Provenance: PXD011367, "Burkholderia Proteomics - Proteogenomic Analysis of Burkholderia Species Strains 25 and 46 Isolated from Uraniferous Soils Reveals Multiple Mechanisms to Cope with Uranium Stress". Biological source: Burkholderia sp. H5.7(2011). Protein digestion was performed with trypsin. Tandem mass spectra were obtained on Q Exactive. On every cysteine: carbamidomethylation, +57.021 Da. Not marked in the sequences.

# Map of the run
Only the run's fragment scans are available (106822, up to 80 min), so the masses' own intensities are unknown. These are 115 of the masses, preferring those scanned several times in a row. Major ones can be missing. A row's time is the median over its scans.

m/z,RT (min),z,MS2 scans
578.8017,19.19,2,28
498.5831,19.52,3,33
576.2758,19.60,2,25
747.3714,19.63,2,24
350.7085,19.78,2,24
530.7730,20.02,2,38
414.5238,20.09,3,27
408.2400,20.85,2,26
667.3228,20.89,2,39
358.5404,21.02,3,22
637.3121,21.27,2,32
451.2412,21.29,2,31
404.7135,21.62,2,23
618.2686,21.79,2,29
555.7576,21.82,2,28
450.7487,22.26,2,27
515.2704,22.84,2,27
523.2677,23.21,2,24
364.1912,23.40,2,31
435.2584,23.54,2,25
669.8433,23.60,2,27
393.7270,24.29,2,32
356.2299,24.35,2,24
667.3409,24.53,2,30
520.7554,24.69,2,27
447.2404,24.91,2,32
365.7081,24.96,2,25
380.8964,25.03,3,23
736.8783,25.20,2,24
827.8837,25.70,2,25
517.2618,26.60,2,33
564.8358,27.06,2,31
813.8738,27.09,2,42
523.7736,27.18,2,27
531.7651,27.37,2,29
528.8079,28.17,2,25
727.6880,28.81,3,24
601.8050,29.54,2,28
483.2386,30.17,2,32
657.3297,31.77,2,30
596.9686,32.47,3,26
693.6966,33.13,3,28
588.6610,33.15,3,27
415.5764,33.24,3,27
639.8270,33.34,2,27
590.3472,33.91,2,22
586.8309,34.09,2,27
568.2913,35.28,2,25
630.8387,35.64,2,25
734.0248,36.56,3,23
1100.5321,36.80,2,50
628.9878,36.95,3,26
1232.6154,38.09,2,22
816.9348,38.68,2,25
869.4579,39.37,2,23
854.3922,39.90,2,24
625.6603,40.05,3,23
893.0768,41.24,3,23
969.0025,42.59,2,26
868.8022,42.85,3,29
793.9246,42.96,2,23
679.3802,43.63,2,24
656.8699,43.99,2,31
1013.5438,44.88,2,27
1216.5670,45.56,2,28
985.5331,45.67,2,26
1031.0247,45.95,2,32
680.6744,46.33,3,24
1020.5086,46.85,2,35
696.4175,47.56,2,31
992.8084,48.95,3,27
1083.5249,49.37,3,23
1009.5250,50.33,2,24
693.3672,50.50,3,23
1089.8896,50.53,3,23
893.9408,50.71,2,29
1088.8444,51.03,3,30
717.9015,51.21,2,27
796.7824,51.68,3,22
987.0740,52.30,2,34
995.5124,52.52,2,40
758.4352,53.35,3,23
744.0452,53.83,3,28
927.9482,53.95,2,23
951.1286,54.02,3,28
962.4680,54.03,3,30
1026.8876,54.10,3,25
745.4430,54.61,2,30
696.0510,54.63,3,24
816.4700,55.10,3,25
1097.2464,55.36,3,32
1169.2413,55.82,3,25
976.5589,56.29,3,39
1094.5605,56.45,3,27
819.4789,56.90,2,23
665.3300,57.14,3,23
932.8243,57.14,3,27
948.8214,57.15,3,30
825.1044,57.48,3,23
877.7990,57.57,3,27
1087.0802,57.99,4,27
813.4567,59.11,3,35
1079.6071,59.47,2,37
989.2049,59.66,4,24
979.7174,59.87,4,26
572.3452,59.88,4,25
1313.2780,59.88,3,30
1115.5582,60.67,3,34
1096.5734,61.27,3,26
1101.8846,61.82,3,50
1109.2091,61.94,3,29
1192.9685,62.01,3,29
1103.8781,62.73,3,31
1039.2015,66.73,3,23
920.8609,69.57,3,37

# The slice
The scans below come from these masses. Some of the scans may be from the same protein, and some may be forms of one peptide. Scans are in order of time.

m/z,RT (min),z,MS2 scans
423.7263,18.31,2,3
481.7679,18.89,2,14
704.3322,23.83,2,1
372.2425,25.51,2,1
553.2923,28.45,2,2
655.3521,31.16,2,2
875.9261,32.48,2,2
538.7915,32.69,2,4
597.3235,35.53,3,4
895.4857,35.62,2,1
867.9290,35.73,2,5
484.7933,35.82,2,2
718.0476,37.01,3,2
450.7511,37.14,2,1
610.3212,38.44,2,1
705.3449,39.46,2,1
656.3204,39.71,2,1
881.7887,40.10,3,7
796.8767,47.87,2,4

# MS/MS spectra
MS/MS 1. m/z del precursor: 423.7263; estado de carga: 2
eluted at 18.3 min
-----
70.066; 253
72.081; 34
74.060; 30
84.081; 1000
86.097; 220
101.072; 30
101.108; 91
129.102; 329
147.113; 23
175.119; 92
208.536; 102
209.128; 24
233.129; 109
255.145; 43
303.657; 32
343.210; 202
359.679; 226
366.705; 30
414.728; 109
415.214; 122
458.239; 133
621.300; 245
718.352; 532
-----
Annotation:
y1 175.119
y3 343.210
y4 458.239
y5 621.300
y6 718.352
y6^2 359.679
y2-NH3 255.145
b2-NH3 209.128
a1 101.108
p-NH3^2 415.214
Imm-P 70.066
Imm-K-NH3 84.081
Possible peptides:
1) KPYDAPR 0.99
From: Cyclic di-GMP-binding protein (WJ33_14325, A0A103RX21, Burkholderia ubonensis)

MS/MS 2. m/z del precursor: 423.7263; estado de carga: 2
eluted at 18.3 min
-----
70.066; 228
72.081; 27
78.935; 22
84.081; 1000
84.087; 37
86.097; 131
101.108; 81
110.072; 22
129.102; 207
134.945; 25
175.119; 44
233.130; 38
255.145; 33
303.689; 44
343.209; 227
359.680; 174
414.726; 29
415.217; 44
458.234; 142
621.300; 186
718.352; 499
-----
The same precursor as scan 1 and at about the same time. The peaks in common include scan 1's y1, y3, y4, y5, y6 and y6^2.
Annotation:
y1 175.119
y3 343.209
y4 458.234
y5 621.300
y6 718.352
y6^2 359.680
y2-NH3 255.145
a1 101.108
p-H2O^2 414.726
p-NH3^2 415.217
Imm-P 70.066
Imm-K-NH3 84.081
Possible peptides:
1) KPYDAPR 0.99
From: Cyclic di-GMP-binding protein (WJ33_14325, A0A103RX21, Burkholderia ubonensis)

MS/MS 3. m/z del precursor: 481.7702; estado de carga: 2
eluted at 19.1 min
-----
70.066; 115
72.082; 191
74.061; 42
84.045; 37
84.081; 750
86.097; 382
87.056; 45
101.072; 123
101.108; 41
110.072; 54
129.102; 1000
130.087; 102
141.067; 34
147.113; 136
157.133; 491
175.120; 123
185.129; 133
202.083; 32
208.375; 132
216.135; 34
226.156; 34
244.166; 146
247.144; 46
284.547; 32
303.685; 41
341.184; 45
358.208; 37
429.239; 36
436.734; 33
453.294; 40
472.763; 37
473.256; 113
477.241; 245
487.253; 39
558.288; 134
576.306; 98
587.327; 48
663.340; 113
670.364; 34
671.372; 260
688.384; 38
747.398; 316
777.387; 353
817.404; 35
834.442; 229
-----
Annotation:
y1 147.113
y2 244.166
y3 358.208
y4 487.253
y5 558.288
y6 671.372
y7 834.442
y1-H2O 129.102
y1-NH3 130.087
y2-H2O 226.156
y3-NH3 341.184
y7-NH3 817.404
a1 101.108
p-H2O^2 472.763
p-NH3^2 473.256
Imm-P 70.066
Imm-E-H2O 84.045
Imm-K-NH3 84.081
Imm-L/I 86.097
Imm-N 87.056
Possible peptides:
1) KYIAENPK 0.99
From: Rap1a immunity protein domain-containing protein (VL15_16360, A0A0J5X034, Burkholderia cepacia)

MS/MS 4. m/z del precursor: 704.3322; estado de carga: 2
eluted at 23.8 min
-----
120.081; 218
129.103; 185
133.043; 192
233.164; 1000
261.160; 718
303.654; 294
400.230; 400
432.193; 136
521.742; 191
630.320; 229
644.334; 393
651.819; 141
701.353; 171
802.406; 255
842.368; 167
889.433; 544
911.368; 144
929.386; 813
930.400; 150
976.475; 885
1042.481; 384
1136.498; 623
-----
Annotation:
y3 400.230
y5 630.320
y6 701.353
y7 802.406
y8 889.433
y9 976.475
y10 1136.498
b4 432.193
Imm-C(cam) 133.043
Possible peptides:
1) TGLCSSTATEPQR 0.99
From: Cyclic di-GMP-binding protein (WJ33_14325, A0A103RX21, Burkholderia ubonensis)

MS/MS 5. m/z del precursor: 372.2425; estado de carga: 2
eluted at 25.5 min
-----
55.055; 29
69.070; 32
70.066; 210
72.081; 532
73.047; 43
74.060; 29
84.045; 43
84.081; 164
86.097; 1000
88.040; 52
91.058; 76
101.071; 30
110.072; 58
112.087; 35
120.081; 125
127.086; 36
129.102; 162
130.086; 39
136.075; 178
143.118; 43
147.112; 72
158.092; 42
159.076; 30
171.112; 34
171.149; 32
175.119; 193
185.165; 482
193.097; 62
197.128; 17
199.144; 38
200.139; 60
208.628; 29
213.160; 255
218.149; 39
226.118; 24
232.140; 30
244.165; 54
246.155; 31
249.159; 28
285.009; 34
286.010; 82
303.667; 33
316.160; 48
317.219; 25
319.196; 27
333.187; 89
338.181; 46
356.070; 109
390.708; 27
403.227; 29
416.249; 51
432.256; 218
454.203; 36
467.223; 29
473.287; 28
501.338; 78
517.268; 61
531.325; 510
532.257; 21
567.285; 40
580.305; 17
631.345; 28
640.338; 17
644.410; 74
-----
Annotation:
y1 175.119
y2 232.140
y3 333.187
y4 432.256
y5 531.325
y6 644.410
b2 213.160
y1-NH3 158.092
y3-NH3 316.160
a2 185.165
internal-TG 159.076
internal-VV-CO 171.149
internal-VV 199.144
Imm-V 72.081
Imm-T 74.060
Imm-L/I 86.097
Imm-R-NH3 112.087
Possible peptides:
1) VLVVTGR 0.99
From: Cyclic di-GMP-binding protein (WJ33_14325, A0A103RX21, Burkholderia ubonensis)

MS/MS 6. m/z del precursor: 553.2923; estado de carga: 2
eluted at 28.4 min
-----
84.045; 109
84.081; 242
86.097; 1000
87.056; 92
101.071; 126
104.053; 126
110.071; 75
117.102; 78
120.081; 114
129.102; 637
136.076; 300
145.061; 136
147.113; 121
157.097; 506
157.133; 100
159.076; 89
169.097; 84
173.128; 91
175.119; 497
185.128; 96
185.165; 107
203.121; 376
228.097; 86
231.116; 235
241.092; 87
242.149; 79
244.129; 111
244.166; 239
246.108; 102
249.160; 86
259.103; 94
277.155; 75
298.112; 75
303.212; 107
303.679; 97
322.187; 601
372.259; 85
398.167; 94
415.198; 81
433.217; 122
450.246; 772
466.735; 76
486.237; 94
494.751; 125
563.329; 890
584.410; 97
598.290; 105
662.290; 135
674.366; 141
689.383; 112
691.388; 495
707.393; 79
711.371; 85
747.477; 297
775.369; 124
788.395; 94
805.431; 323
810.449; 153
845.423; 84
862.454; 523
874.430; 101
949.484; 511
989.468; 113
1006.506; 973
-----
Annotation:
y1 175.119
y2 322.187
y3 450.246
y4 563.329
y5 691.388
y6 805.431
y7 862.454
y8 949.484
y9 1006.506
b2 157.097
b3 244.129
b5 415.198
y3-NH3 433.217
y5-NH3 674.366
y7-NH3 845.423
y8-NH3^2 466.735
y9-H2O^2 494.751
b5-NH3 398.167
a2 129.102
internal-GS 145.061
internal-SGN-H2O 241.092
internal-QL 242.149
internal-SGN 259.103
Imm-Q-NH3 84.045
Imm-L/I 86.097
Imm-N 87.056
Imm-Q 101.071
Imm-F 120.081
Possible peptides:
1) VGSGNQLQFR 0.99
From: Cyclic di-GMP-binding protein (WJ33_14325, A0A103RX21, Burkholderia ubonensis)
Further peaks fit a co-eluting peptide: TGSIYIVKPK (2+, m/z 553.34): y1 147.113, b2 159.076, y2 244.166, b3 246.108, y3 372.259, y5 584.410, y6 747.477

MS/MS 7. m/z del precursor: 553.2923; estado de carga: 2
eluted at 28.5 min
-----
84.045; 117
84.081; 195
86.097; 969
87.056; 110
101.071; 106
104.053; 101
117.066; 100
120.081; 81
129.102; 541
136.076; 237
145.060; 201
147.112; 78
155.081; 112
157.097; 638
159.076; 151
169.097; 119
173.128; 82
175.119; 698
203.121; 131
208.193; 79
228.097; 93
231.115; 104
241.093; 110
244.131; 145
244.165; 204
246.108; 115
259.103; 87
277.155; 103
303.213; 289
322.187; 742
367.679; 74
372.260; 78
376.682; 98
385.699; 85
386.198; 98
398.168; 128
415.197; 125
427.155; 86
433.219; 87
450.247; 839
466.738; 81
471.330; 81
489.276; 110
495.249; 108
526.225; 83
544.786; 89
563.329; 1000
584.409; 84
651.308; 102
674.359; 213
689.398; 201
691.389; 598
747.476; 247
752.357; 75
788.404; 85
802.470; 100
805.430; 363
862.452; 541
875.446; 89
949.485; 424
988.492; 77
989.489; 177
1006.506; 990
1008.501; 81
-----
The same precursor as scan 6 and at about the same time. Recurring here: scan 6's y2, y3, y4, y5, y6, y7, y8 and y9.
Annotation:
y1 175.119
y2 322.187
y3 450.247
y4 563.329
y5 691.389
y6 805.430
y7 862.452
y8 949.485
y9 1006.506
b2 157.097
b3 244.131
b5 415.197
y3-NH3 433.219
y5-NH3 674.359
y6-NH3 788.404
y8-NH3^2 466.738
y9-H2O 988.492
y9-NH3 989.489
b5-NH3 398.168
b6-NH3 526.225
a2 129.102
internal-GS-CO 117.066
internal-GS 145.060
internal-SGN-H2O 241.093
internal-SGN 259.103
Imm-Q-NH3 84.045
Imm-L/I 86.097
Imm-N 87.056
Imm-Q 101.071
Imm-F 120.081
Possible peptides:
1) VGSGNQLQFR 0.99
From: Cyclic di-GMP-binding protein (WJ33_14325, A0A103RX21, Burkholderia ubonensis)
Further peaks fit a co-eluting peptide: TGSIYIVKPK (2+, m/z 553.34): y1 147.112, b2 159.076, y2 244.165, b3 246.108, y3 372.260, y4 471.330, y5 584.409, y6 747.476

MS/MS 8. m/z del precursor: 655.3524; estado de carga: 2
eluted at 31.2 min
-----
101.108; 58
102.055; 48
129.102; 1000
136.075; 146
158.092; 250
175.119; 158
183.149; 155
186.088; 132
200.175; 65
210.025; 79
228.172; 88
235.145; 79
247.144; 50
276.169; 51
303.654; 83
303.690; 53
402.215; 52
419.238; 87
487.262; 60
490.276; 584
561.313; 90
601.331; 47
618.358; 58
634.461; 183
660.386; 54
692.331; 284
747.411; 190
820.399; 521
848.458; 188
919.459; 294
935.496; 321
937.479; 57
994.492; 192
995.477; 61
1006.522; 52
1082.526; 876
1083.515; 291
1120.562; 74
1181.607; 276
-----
Annotation:
y1 175.119
y3 419.238
y4 490.276
y6 692.331
y7 820.399
y8 919.459
y9 1082.526
y10 1181.607
b2 228.172
b5 618.358
y1-NH3 158.092
y3-NH3 402.215
b5-NH3 601.331
a1 101.108
a2 200.175
Imm-Y 136.075
Possible peptides:
1) KVYVQSDAPFR 0.99
From: Efflux pump membrane transporter (WJ33_07170, A0A118HJN5, Burkholderia ubonensis)

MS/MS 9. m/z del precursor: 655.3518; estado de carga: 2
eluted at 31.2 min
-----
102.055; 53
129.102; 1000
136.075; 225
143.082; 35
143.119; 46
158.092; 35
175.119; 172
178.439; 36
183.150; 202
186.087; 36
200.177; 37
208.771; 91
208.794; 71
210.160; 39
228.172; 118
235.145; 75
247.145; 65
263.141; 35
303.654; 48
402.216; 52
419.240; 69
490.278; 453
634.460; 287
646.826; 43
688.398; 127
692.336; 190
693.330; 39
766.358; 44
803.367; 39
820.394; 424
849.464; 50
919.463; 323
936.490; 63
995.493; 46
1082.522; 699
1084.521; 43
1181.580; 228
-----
Same precursor as scan 8 and at about the same time. Recurring here: that scan's b2, y1, y3, y4, y6, y7, y8 and y9.
Annotation:
y1 175.119
y3 419.240
y4 490.278
y6 692.336
y7 820.394
y8 919.463
y9 1082.522
b2 228.172
y1-NH3 158.092
y3-NH3 402.216
y7-NH3 803.367
b2-H2O 210.160
a2 200.177
internal-VY-CO 235.145
internal-VY 263.141
Imm-Y 136.075
Possible peptides:
1) KVYVQSDAPFR 0.99
From: Efflux pump membrane transporter (WJ33_07170, A0A118HJN5, Burkholderia ubonensis)

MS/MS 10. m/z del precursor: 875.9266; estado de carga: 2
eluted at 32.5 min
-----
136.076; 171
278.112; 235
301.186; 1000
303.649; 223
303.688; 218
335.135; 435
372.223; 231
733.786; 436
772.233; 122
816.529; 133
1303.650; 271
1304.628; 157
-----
Annotation:
y3 301.186
y4 372.223
y13 1303.650
b2 278.112
b3 335.135
Imm-Y 136.076
Possible peptides:
1) YNGISAM[Oxidation]EIQGQAAPGK 0.90
From: Efflux pump membrane transporter (WJ33_07170, A0A118HJN5, Burkholderia ubonensis)

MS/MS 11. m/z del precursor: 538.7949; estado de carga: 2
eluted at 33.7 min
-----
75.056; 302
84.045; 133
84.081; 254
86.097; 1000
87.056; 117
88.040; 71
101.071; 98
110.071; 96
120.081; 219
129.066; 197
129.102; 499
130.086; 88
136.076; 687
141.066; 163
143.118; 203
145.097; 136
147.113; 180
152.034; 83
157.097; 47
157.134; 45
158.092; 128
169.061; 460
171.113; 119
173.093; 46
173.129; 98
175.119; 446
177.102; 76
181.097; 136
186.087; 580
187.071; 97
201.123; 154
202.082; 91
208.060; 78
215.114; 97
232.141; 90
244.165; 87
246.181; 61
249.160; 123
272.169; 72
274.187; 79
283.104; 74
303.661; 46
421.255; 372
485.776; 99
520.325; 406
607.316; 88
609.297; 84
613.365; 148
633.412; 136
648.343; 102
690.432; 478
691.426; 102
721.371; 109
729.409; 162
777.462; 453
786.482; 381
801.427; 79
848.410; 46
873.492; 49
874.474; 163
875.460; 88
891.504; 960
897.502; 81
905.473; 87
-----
Annotation:
y1 175.119
y2 274.187
y3 421.255
y4 520.325
y5 633.412
y6 690.432
y7 777.462
y8 891.504
b2 186.087
y8-H2O 873.492
y8-NH3 874.474
b2-NH3 169.061
b3-NH3 283.104
a2 158.092
internal-GL-CO 143.118
internal-GL 171.113
internal-NS 202.082
Imm-Q-NH3 84.045
Imm-L/I 86.097
Imm-N 87.056
Imm-Q 101.071
Imm-F 120.081
Possible peptides:
1) GQNSGLVFVR 0.99
From: Efflux pump membrane transporter (WJ33_07170, A0A118HJN5, Burkholderia ubonensis)

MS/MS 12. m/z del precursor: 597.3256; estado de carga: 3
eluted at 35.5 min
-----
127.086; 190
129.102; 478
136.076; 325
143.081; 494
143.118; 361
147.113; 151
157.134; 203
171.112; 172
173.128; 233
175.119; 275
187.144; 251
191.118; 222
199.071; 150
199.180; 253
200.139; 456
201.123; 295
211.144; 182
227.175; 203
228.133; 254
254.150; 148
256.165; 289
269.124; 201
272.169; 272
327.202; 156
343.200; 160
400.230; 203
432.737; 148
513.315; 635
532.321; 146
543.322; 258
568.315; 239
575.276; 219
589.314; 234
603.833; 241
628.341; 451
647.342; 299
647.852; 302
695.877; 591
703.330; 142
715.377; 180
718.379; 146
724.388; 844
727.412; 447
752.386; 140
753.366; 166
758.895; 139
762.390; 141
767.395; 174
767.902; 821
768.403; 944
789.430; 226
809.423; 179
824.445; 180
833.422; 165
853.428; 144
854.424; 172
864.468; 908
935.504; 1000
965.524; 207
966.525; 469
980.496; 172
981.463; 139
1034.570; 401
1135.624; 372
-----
Annotation:
y1 175.119
y2 272.169
y4 400.230
y5 513.315
y6 628.341
y7 727.412
y8 864.468
y8^2 432.737
y9 935.504
y10 1034.570
y11 1135.624
y11^2 568.315
y12^2 603.833
y16^2 767.902
y17^2 824.445
b2 143.081
b3 256.165
b4 343.200
b15^2 695.877
b16^2 724.388
y16-H2O^2 758.895
b16-H2O^2 715.377
internal-VA-CO 143.118
internal-VA 171.112
internal-LS-CO 173.128
internal-LS 201.123
y16^2 iso1 768.403
Possible peptides:
1) AALSGPSATVAHVDLGAPR 0.99
From: a variant or close relative of Cyclic di-GMP-binding protein (WJ33_14325, A0A103RX21, Burkholderia ubonensis)

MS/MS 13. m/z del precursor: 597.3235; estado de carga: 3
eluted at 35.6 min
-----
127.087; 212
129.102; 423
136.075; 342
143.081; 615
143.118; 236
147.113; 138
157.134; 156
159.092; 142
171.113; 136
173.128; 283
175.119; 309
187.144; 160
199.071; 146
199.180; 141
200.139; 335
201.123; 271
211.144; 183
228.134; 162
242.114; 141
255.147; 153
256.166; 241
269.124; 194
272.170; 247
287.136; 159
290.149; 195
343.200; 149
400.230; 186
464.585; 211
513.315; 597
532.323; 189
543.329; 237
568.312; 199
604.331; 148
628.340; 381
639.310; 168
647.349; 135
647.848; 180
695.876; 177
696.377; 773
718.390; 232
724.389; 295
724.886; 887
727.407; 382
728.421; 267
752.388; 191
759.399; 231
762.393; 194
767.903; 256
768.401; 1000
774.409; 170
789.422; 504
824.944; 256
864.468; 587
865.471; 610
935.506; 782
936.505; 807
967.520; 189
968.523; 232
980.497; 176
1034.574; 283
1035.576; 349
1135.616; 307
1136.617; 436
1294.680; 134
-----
Same precursor as scan 12 and at about the same time. Recurring here: that scan's y6, y7, y8, y9, y10, y11, y11^2 and y16^2.
Annotation:
y1 175.119
y2 272.170
y4 400.230
y5 513.315
y6 628.340
y7 727.407
y8 864.468
y9 935.506
y10 1034.574
y11 1135.616
y11^2 568.312
y13^2 647.349
y16^2 767.903
b2 143.081
b3 256.166
b4 343.200
b15^2 695.876
b16^2 724.389
y2-NH3 255.147
y16-NH3^2 759.399
internal-SGP 242.114
y13^2 iso1 647.848
y8 iso1 865.471
y9 iso1 936.505
y10 iso1 1035.576
Possible peptides:
1) AALSGPSATVAHVDLGAPR 0.99
From: a variant or close relative of Cyclic di-GMP-binding protein (WJ33_14325, A0A103RX21, Burkholderia ubonensis)

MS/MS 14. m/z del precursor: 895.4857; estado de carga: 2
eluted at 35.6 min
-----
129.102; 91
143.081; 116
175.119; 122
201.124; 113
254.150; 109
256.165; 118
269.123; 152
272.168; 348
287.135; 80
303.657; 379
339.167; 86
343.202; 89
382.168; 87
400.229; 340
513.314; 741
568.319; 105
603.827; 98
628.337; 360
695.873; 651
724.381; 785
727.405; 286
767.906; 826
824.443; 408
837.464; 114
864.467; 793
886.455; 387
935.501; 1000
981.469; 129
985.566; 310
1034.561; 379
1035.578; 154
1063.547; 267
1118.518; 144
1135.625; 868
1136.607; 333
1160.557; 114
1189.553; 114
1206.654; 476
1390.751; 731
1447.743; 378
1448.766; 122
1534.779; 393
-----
The same neutral mass as scan 12, at another charge and at about the same time. The peaks in common include that scan's y8, y9, y10, y11, y11^2, y12^2, y16^2 and y17^2.
Annotation:
y1 175.119
y2 272.168
y4 400.229
y5 513.314
y6 628.337
y7 727.405
y8 864.467
y9 935.501
y10 1034.561
y11 1135.625
y11^2 568.319
y12 1206.654
y12^2 603.827
y16 1534.779
y16^2 767.906
y17^2 824.443
b2 143.081
b3 256.165
b4 343.202
b12 1063.547
b15 1390.751
b15^2 695.873
b16 1447.743
b16^2 724.381
internal-LS 201.124
Possible peptides:
1) AALSGPSATVAHVDLGAPR 0.99
From: a variant or close relative of Cyclic di-GMP-binding protein (WJ33_14325, A0A103RX21, Burkholderia ubonensis)

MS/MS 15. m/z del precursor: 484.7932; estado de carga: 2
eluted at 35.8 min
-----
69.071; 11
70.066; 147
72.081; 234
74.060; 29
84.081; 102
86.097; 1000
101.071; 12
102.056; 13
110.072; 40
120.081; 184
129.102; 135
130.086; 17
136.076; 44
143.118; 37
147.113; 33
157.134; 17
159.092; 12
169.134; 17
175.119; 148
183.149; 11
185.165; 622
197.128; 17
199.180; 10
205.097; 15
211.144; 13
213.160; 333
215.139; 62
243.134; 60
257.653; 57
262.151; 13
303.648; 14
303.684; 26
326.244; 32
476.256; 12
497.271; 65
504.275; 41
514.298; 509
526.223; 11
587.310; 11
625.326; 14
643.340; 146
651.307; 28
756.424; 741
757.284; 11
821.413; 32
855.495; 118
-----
Annotation:
y1 175.119
y4 514.298
y4^2 257.653
y5 643.340
y6 756.424
y7 855.495
b2 213.160
b3 326.244
y4-NH3 497.271
y5-H2O 625.326
a2 185.165
internal-PL-CO 183.149
internal-PL 211.144
internal-LE-CO 215.139
internal-LE 243.134
Imm-P 70.066
Imm-V 72.081
Imm-L/I 86.097
Imm-E 102.056
Possible peptides:
1) IVLEPLER 0.99
From: Glutamate--cysteine ligase (VL15_17250, A0A0J5WNH3, Burkholderia cepacia)

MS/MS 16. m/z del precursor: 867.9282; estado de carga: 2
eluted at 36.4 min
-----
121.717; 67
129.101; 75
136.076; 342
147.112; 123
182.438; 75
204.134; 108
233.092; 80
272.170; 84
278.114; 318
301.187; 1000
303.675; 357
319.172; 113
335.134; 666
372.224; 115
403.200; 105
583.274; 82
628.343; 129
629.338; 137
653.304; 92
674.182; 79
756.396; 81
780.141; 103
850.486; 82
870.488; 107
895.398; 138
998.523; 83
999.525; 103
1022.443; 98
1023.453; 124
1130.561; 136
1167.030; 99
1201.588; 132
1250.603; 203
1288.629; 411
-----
Compared with scan 10, this peptide measures about 16.00 Da lighter. Shared peaks include scan 10's b2, b3, y3 and y4.
Annotation:
y1 147.112
y2 204.134
y3 301.187
y4 372.224
y7 628.343
y8 756.396
y10 998.523
b2 278.114
b3 335.134
y1-H2O 129.101
internal-ISAM 403.200
Imm-Y 136.076
y10 iso1 999.525
Possible peptides:
1) YNGISAMEIQGQAAPGK 0.99
From: Efflux pump membrane transporter (WJ33_07170, A0A118HJN5, Burkholderia ubonensis)

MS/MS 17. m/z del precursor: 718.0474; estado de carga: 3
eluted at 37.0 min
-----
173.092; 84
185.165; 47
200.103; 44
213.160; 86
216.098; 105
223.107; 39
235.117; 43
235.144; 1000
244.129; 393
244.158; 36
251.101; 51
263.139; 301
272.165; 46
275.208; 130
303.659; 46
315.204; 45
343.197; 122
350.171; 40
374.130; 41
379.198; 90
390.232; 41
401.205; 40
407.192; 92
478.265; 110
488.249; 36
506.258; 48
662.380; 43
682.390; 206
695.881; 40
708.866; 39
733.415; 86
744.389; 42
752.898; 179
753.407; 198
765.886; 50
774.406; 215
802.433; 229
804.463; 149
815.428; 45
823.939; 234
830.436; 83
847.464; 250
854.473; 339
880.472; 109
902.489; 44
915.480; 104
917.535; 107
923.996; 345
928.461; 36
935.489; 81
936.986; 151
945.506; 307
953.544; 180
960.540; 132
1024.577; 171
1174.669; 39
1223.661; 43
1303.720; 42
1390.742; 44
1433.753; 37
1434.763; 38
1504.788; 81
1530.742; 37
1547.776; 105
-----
Annotation:
y2 275.208
y3 390.232
y14 1547.776
y14^2 774.406
y15^2 823.939
y18^2 945.506
b2 263.139
b3 350.171
b4 407.192
b5 506.258
y14-NH3 1530.742
y14-NH3^2 765.886
y15-NH3^2 815.428
y18-NH3^2 936.986
b5-H2O 488.249
a2 235.144
a4 379.198
a5 478.265
internal-SGV 244.129
internal-P[Oxidation]TK 343.197
Possible peptides:
1) VYSGVVESGDTVLNP[Oxidation]TKDKK 0.30
From: Elongation factor G (fusA, A0AAW3N1Z5, Burkholderia ubonensis), if the peptide is right

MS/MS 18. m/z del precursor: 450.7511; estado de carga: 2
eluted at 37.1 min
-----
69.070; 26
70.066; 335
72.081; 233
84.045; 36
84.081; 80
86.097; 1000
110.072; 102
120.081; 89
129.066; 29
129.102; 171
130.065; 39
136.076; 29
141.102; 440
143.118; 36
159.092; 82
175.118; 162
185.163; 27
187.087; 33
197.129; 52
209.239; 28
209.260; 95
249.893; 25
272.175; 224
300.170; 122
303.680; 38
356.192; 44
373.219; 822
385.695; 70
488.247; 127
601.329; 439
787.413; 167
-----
Annotation:
y1 175.118
y3 373.219
y4 488.247
y5 601.329
y6 787.413
b2 300.170
y3-NH3 356.192
y6-NH3^2 385.695
a2 272.175
Imm-P 70.066
Imm-L/I 86.097
Imm-W 159.092
Possible peptides:
1) IWLDPTR 0.99
From: Efflux pump membrane transporter (WJ33_07170, A0A118HJN5, Burkholderia ubonensis)

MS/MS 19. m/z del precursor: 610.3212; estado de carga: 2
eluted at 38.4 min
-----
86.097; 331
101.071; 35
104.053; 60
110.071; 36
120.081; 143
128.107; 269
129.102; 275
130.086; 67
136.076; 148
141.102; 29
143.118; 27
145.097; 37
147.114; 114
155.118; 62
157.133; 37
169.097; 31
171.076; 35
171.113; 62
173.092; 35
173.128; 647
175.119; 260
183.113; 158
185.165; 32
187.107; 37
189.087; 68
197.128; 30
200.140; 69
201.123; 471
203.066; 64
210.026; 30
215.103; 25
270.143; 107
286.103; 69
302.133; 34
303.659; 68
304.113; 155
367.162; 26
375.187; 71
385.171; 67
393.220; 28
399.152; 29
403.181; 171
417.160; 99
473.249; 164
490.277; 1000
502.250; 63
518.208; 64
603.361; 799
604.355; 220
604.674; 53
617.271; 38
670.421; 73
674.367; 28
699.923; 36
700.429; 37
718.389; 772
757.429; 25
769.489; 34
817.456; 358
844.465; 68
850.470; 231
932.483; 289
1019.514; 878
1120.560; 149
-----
Annotation:
y1 175.119
y3 393.220
y4 490.277
y5 603.361
y6 718.389
y7 817.456
y8 932.483
y9 1019.514
y10 1120.560
b2 201.123
b4 403.181
b5 502.250
b6 617.271
y4-NH3 473.249
b2-H2O 183.113
b3-H2O 270.143
b4-H2O 385.171
a2 173.128
a4 375.187
internal-PA-CO 141.102
internal-PA 169.097
internal-TS-H2O 171.076
internal-DV-CO 187.107
internal-TS 189.087
internal-SD 203.066
internal-DV 215.103
internal-TSD-H2O 286.103
internal-SDV 302.133
internal-TSD 304.113
internal-SDVD 417.160
Imm-L/I 86.097
Imm-F 120.081
Possible peptides:
1) VTSDVDIPAFR 0.99
From: Cyclic di-GMP-binding protein (WJ33_14325, A0A103RX21, Burkholderia ubonensis)

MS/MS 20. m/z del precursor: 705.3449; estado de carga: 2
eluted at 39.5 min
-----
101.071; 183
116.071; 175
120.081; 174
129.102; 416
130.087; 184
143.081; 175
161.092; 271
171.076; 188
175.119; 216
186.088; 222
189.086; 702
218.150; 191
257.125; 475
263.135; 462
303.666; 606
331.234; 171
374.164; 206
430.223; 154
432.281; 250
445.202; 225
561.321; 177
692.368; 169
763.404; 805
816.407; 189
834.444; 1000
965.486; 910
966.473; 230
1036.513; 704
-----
Annotation:
y2 218.150
y3 331.234
y4 432.281
y5 561.321
y6 692.368
y7 763.404
y8 834.444
y9 965.486
y10 1036.513
b2 189.086
b4 374.164
b5 445.202
y1-H2O 129.102
y1-NH3 130.087
b2-H2O 171.076
a2 161.092
internal-AA 143.081
internal-GQ 186.088
internal-GQA 257.125
Imm-Q 101.071
Possible peptides:
1) STGQAMAAMETLAK 0.99
From: a variant or close relative of Efflux pump membrane transporter (WJ33_07170, A0A118HJN5, Burkholderia ubonensis)

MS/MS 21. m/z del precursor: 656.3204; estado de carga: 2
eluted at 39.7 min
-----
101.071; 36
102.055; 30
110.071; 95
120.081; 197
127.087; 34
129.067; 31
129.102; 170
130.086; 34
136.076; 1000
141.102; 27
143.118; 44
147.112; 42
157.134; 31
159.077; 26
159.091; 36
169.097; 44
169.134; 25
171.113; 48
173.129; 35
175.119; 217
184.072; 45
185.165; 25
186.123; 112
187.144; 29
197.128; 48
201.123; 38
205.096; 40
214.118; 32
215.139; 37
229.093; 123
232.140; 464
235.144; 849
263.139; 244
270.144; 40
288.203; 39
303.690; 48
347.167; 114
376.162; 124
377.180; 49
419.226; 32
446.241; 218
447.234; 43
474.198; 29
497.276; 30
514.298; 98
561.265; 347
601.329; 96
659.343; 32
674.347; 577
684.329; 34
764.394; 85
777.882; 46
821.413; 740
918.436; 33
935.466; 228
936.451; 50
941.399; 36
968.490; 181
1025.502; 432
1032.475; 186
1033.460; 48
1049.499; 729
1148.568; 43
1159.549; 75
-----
Annotation:
y1 175.119
y2 232.140
y3 347.167
y4 446.241
y5 561.265
y6 674.347
y7 821.413
y8 935.466
y9 1049.499
y10 1148.568
b2 263.139
b3 377.180
y8-NH3 918.436
y9-NH3 1032.475
b4-NH3 474.198
a2 235.144
internal-VN-CO 186.123
internal-VN 214.118
internal-NN 229.093
internal-NNF 376.162
Imm-F 120.081
Imm-Y 136.076
Possible peptides:
1) YVNNFLDVDGR 0.99
From: a variant or close relative of Efflux pump membrane transporter (WJ33_07170, A0A118HJN5, Burkholderia ubonensis)

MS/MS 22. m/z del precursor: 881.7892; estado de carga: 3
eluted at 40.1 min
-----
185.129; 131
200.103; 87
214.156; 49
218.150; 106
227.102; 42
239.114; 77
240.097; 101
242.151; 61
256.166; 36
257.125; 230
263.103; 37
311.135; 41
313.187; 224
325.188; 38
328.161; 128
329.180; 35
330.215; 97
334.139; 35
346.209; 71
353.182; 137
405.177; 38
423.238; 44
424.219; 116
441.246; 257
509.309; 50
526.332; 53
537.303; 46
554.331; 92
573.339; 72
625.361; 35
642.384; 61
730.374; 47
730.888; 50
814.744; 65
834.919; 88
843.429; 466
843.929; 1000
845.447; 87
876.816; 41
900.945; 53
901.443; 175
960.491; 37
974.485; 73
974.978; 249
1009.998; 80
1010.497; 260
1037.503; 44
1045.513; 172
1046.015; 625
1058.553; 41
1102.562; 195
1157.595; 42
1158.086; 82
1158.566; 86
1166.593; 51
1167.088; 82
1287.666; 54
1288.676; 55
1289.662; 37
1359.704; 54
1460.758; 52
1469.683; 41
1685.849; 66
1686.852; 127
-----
Annotation:
y2 218.150
y3 346.209
y5 573.339
y9 1058.553
y11 1287.666
y13^2 730.374
y15 1685.849
y15^2 843.429
y16^2 900.945
y18^2 1009.998
y19^2 1045.513
b2 185.129
b3 313.187
b4 441.246
b5 554.331
y3-NH3 329.180
y15-NH3^2 834.919
b4-H2O 423.238
b4-NH3 424.219
b5-NH3 537.303
b11-H2O 1166.593
a5 526.332
internal-IAA 256.166
internal-AQQ 328.161
internal-AFD 334.139
internal-AAFD 405.177
y11 iso1 1288.676
y15 iso1 1686.852
Possible peptides:
1) LAQQIAAFDPETATQVDRDNLQAK 0.99
From: PspA/IM30 family protein (BGV66_03920, A0ABD6Q978, Burkholderia ubonensis)

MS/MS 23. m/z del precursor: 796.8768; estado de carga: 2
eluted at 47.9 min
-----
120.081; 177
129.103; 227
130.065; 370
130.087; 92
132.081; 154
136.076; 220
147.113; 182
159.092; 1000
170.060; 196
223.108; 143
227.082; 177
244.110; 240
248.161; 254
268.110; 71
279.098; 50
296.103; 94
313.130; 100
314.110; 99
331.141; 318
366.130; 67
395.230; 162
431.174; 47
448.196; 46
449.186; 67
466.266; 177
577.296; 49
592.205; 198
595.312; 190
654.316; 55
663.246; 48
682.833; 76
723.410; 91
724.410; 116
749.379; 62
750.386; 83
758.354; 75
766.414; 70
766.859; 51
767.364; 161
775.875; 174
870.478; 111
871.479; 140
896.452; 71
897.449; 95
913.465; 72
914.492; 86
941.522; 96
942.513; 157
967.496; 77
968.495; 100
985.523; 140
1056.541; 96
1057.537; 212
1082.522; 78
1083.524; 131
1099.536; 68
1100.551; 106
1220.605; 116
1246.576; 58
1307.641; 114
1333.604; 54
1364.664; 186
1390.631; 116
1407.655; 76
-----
Annotation: -
Possible peptides: no confident match

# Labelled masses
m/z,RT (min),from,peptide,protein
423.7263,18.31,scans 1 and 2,KPYDAPR,Cyclic di-GMP-binding protein (A0A103RX21)
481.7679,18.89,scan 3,KYIAENPK,Rap1a immunity protein domain-containing protein (A0A0J5X034)
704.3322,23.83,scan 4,TGLCSSTATEPQR,Cyclic di-GMP-binding protein (A0A103RX21)
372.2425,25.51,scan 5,VLVVTGR,Cyclic di-GMP-binding protein (A0A103RX21)
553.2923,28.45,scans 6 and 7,VGSGNQLQFR,Cyclic di-GMP-binding protein (A0A103RX21)
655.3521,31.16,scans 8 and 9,KVYVQSDAPFR,Efflux pump membrane transporter (A0A118HJN5)
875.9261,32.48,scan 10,YNGISAM[Oxidation]EIQGQAAPGK,Efflux pump membrane transporter (A0A118HJN5)
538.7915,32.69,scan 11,GQNSGLVFVR,Efflux pump membrane transporter (A0A118HJN5)
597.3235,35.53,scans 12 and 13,AALSGPSATVAHVDLGAPR,a variant or close relative of Cyclic di-GMP-binding protein (A0A103RX21)
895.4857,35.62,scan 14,AALSGPSATVAHVDLGAPR,a variant or close relative of Cyclic di-GMP-binding protein (A0A103RX21)
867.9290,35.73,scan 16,YNGISAMEIQGQAAPGK,Efflux pump membrane transporter (A0A118HJN5)
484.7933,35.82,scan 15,IVLEPLER,Glutamate--cysteine ligase (A0A0J5WNH3)
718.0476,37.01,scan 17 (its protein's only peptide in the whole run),VYSGVVESGDTVLNP[Oxidation]TKDKK (only a guess),"fusA, if the peptide is right (rests on one peptide)"
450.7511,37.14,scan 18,IWLDPTR,Efflux pump membrane transporter (A0A118HJN5)
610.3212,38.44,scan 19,VTSDVDIPAFR,Cyclic di-GMP-binding protein (A0A103RX21)
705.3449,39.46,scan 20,STGQAMAAMETLAK,a variant or close relative of Efflux pump membrane transporter (A0A118HJN5)
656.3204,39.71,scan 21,YVNNFLDVDGR,a variant or close relative of Efflux pump membrane transporter (A0A118HJN5)
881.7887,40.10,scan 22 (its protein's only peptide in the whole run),LAQQIAAFDPETATQVDRDNLQAK,PspA/IM30 family protein (A0ABD6Q978) (rests on one peptide)
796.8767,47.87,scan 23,no label,-

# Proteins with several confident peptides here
- Scans 1, 2, 4, 5, 6, 7, 12, 13, 14 and 19: 6 peptides of Cyclic di-GMP-binding protein (WJ33_14325, A0A103RX21, Burkholderia ubonensis) or of its close relatives.
- Scans 8, 9, 10, 11, 16, 18, 20 and 21: 6 peptides of Efflux pump membrane transporter (WJ33_07170, A0A118HJN5, Burkholderia ubonensis) or of its close relatives.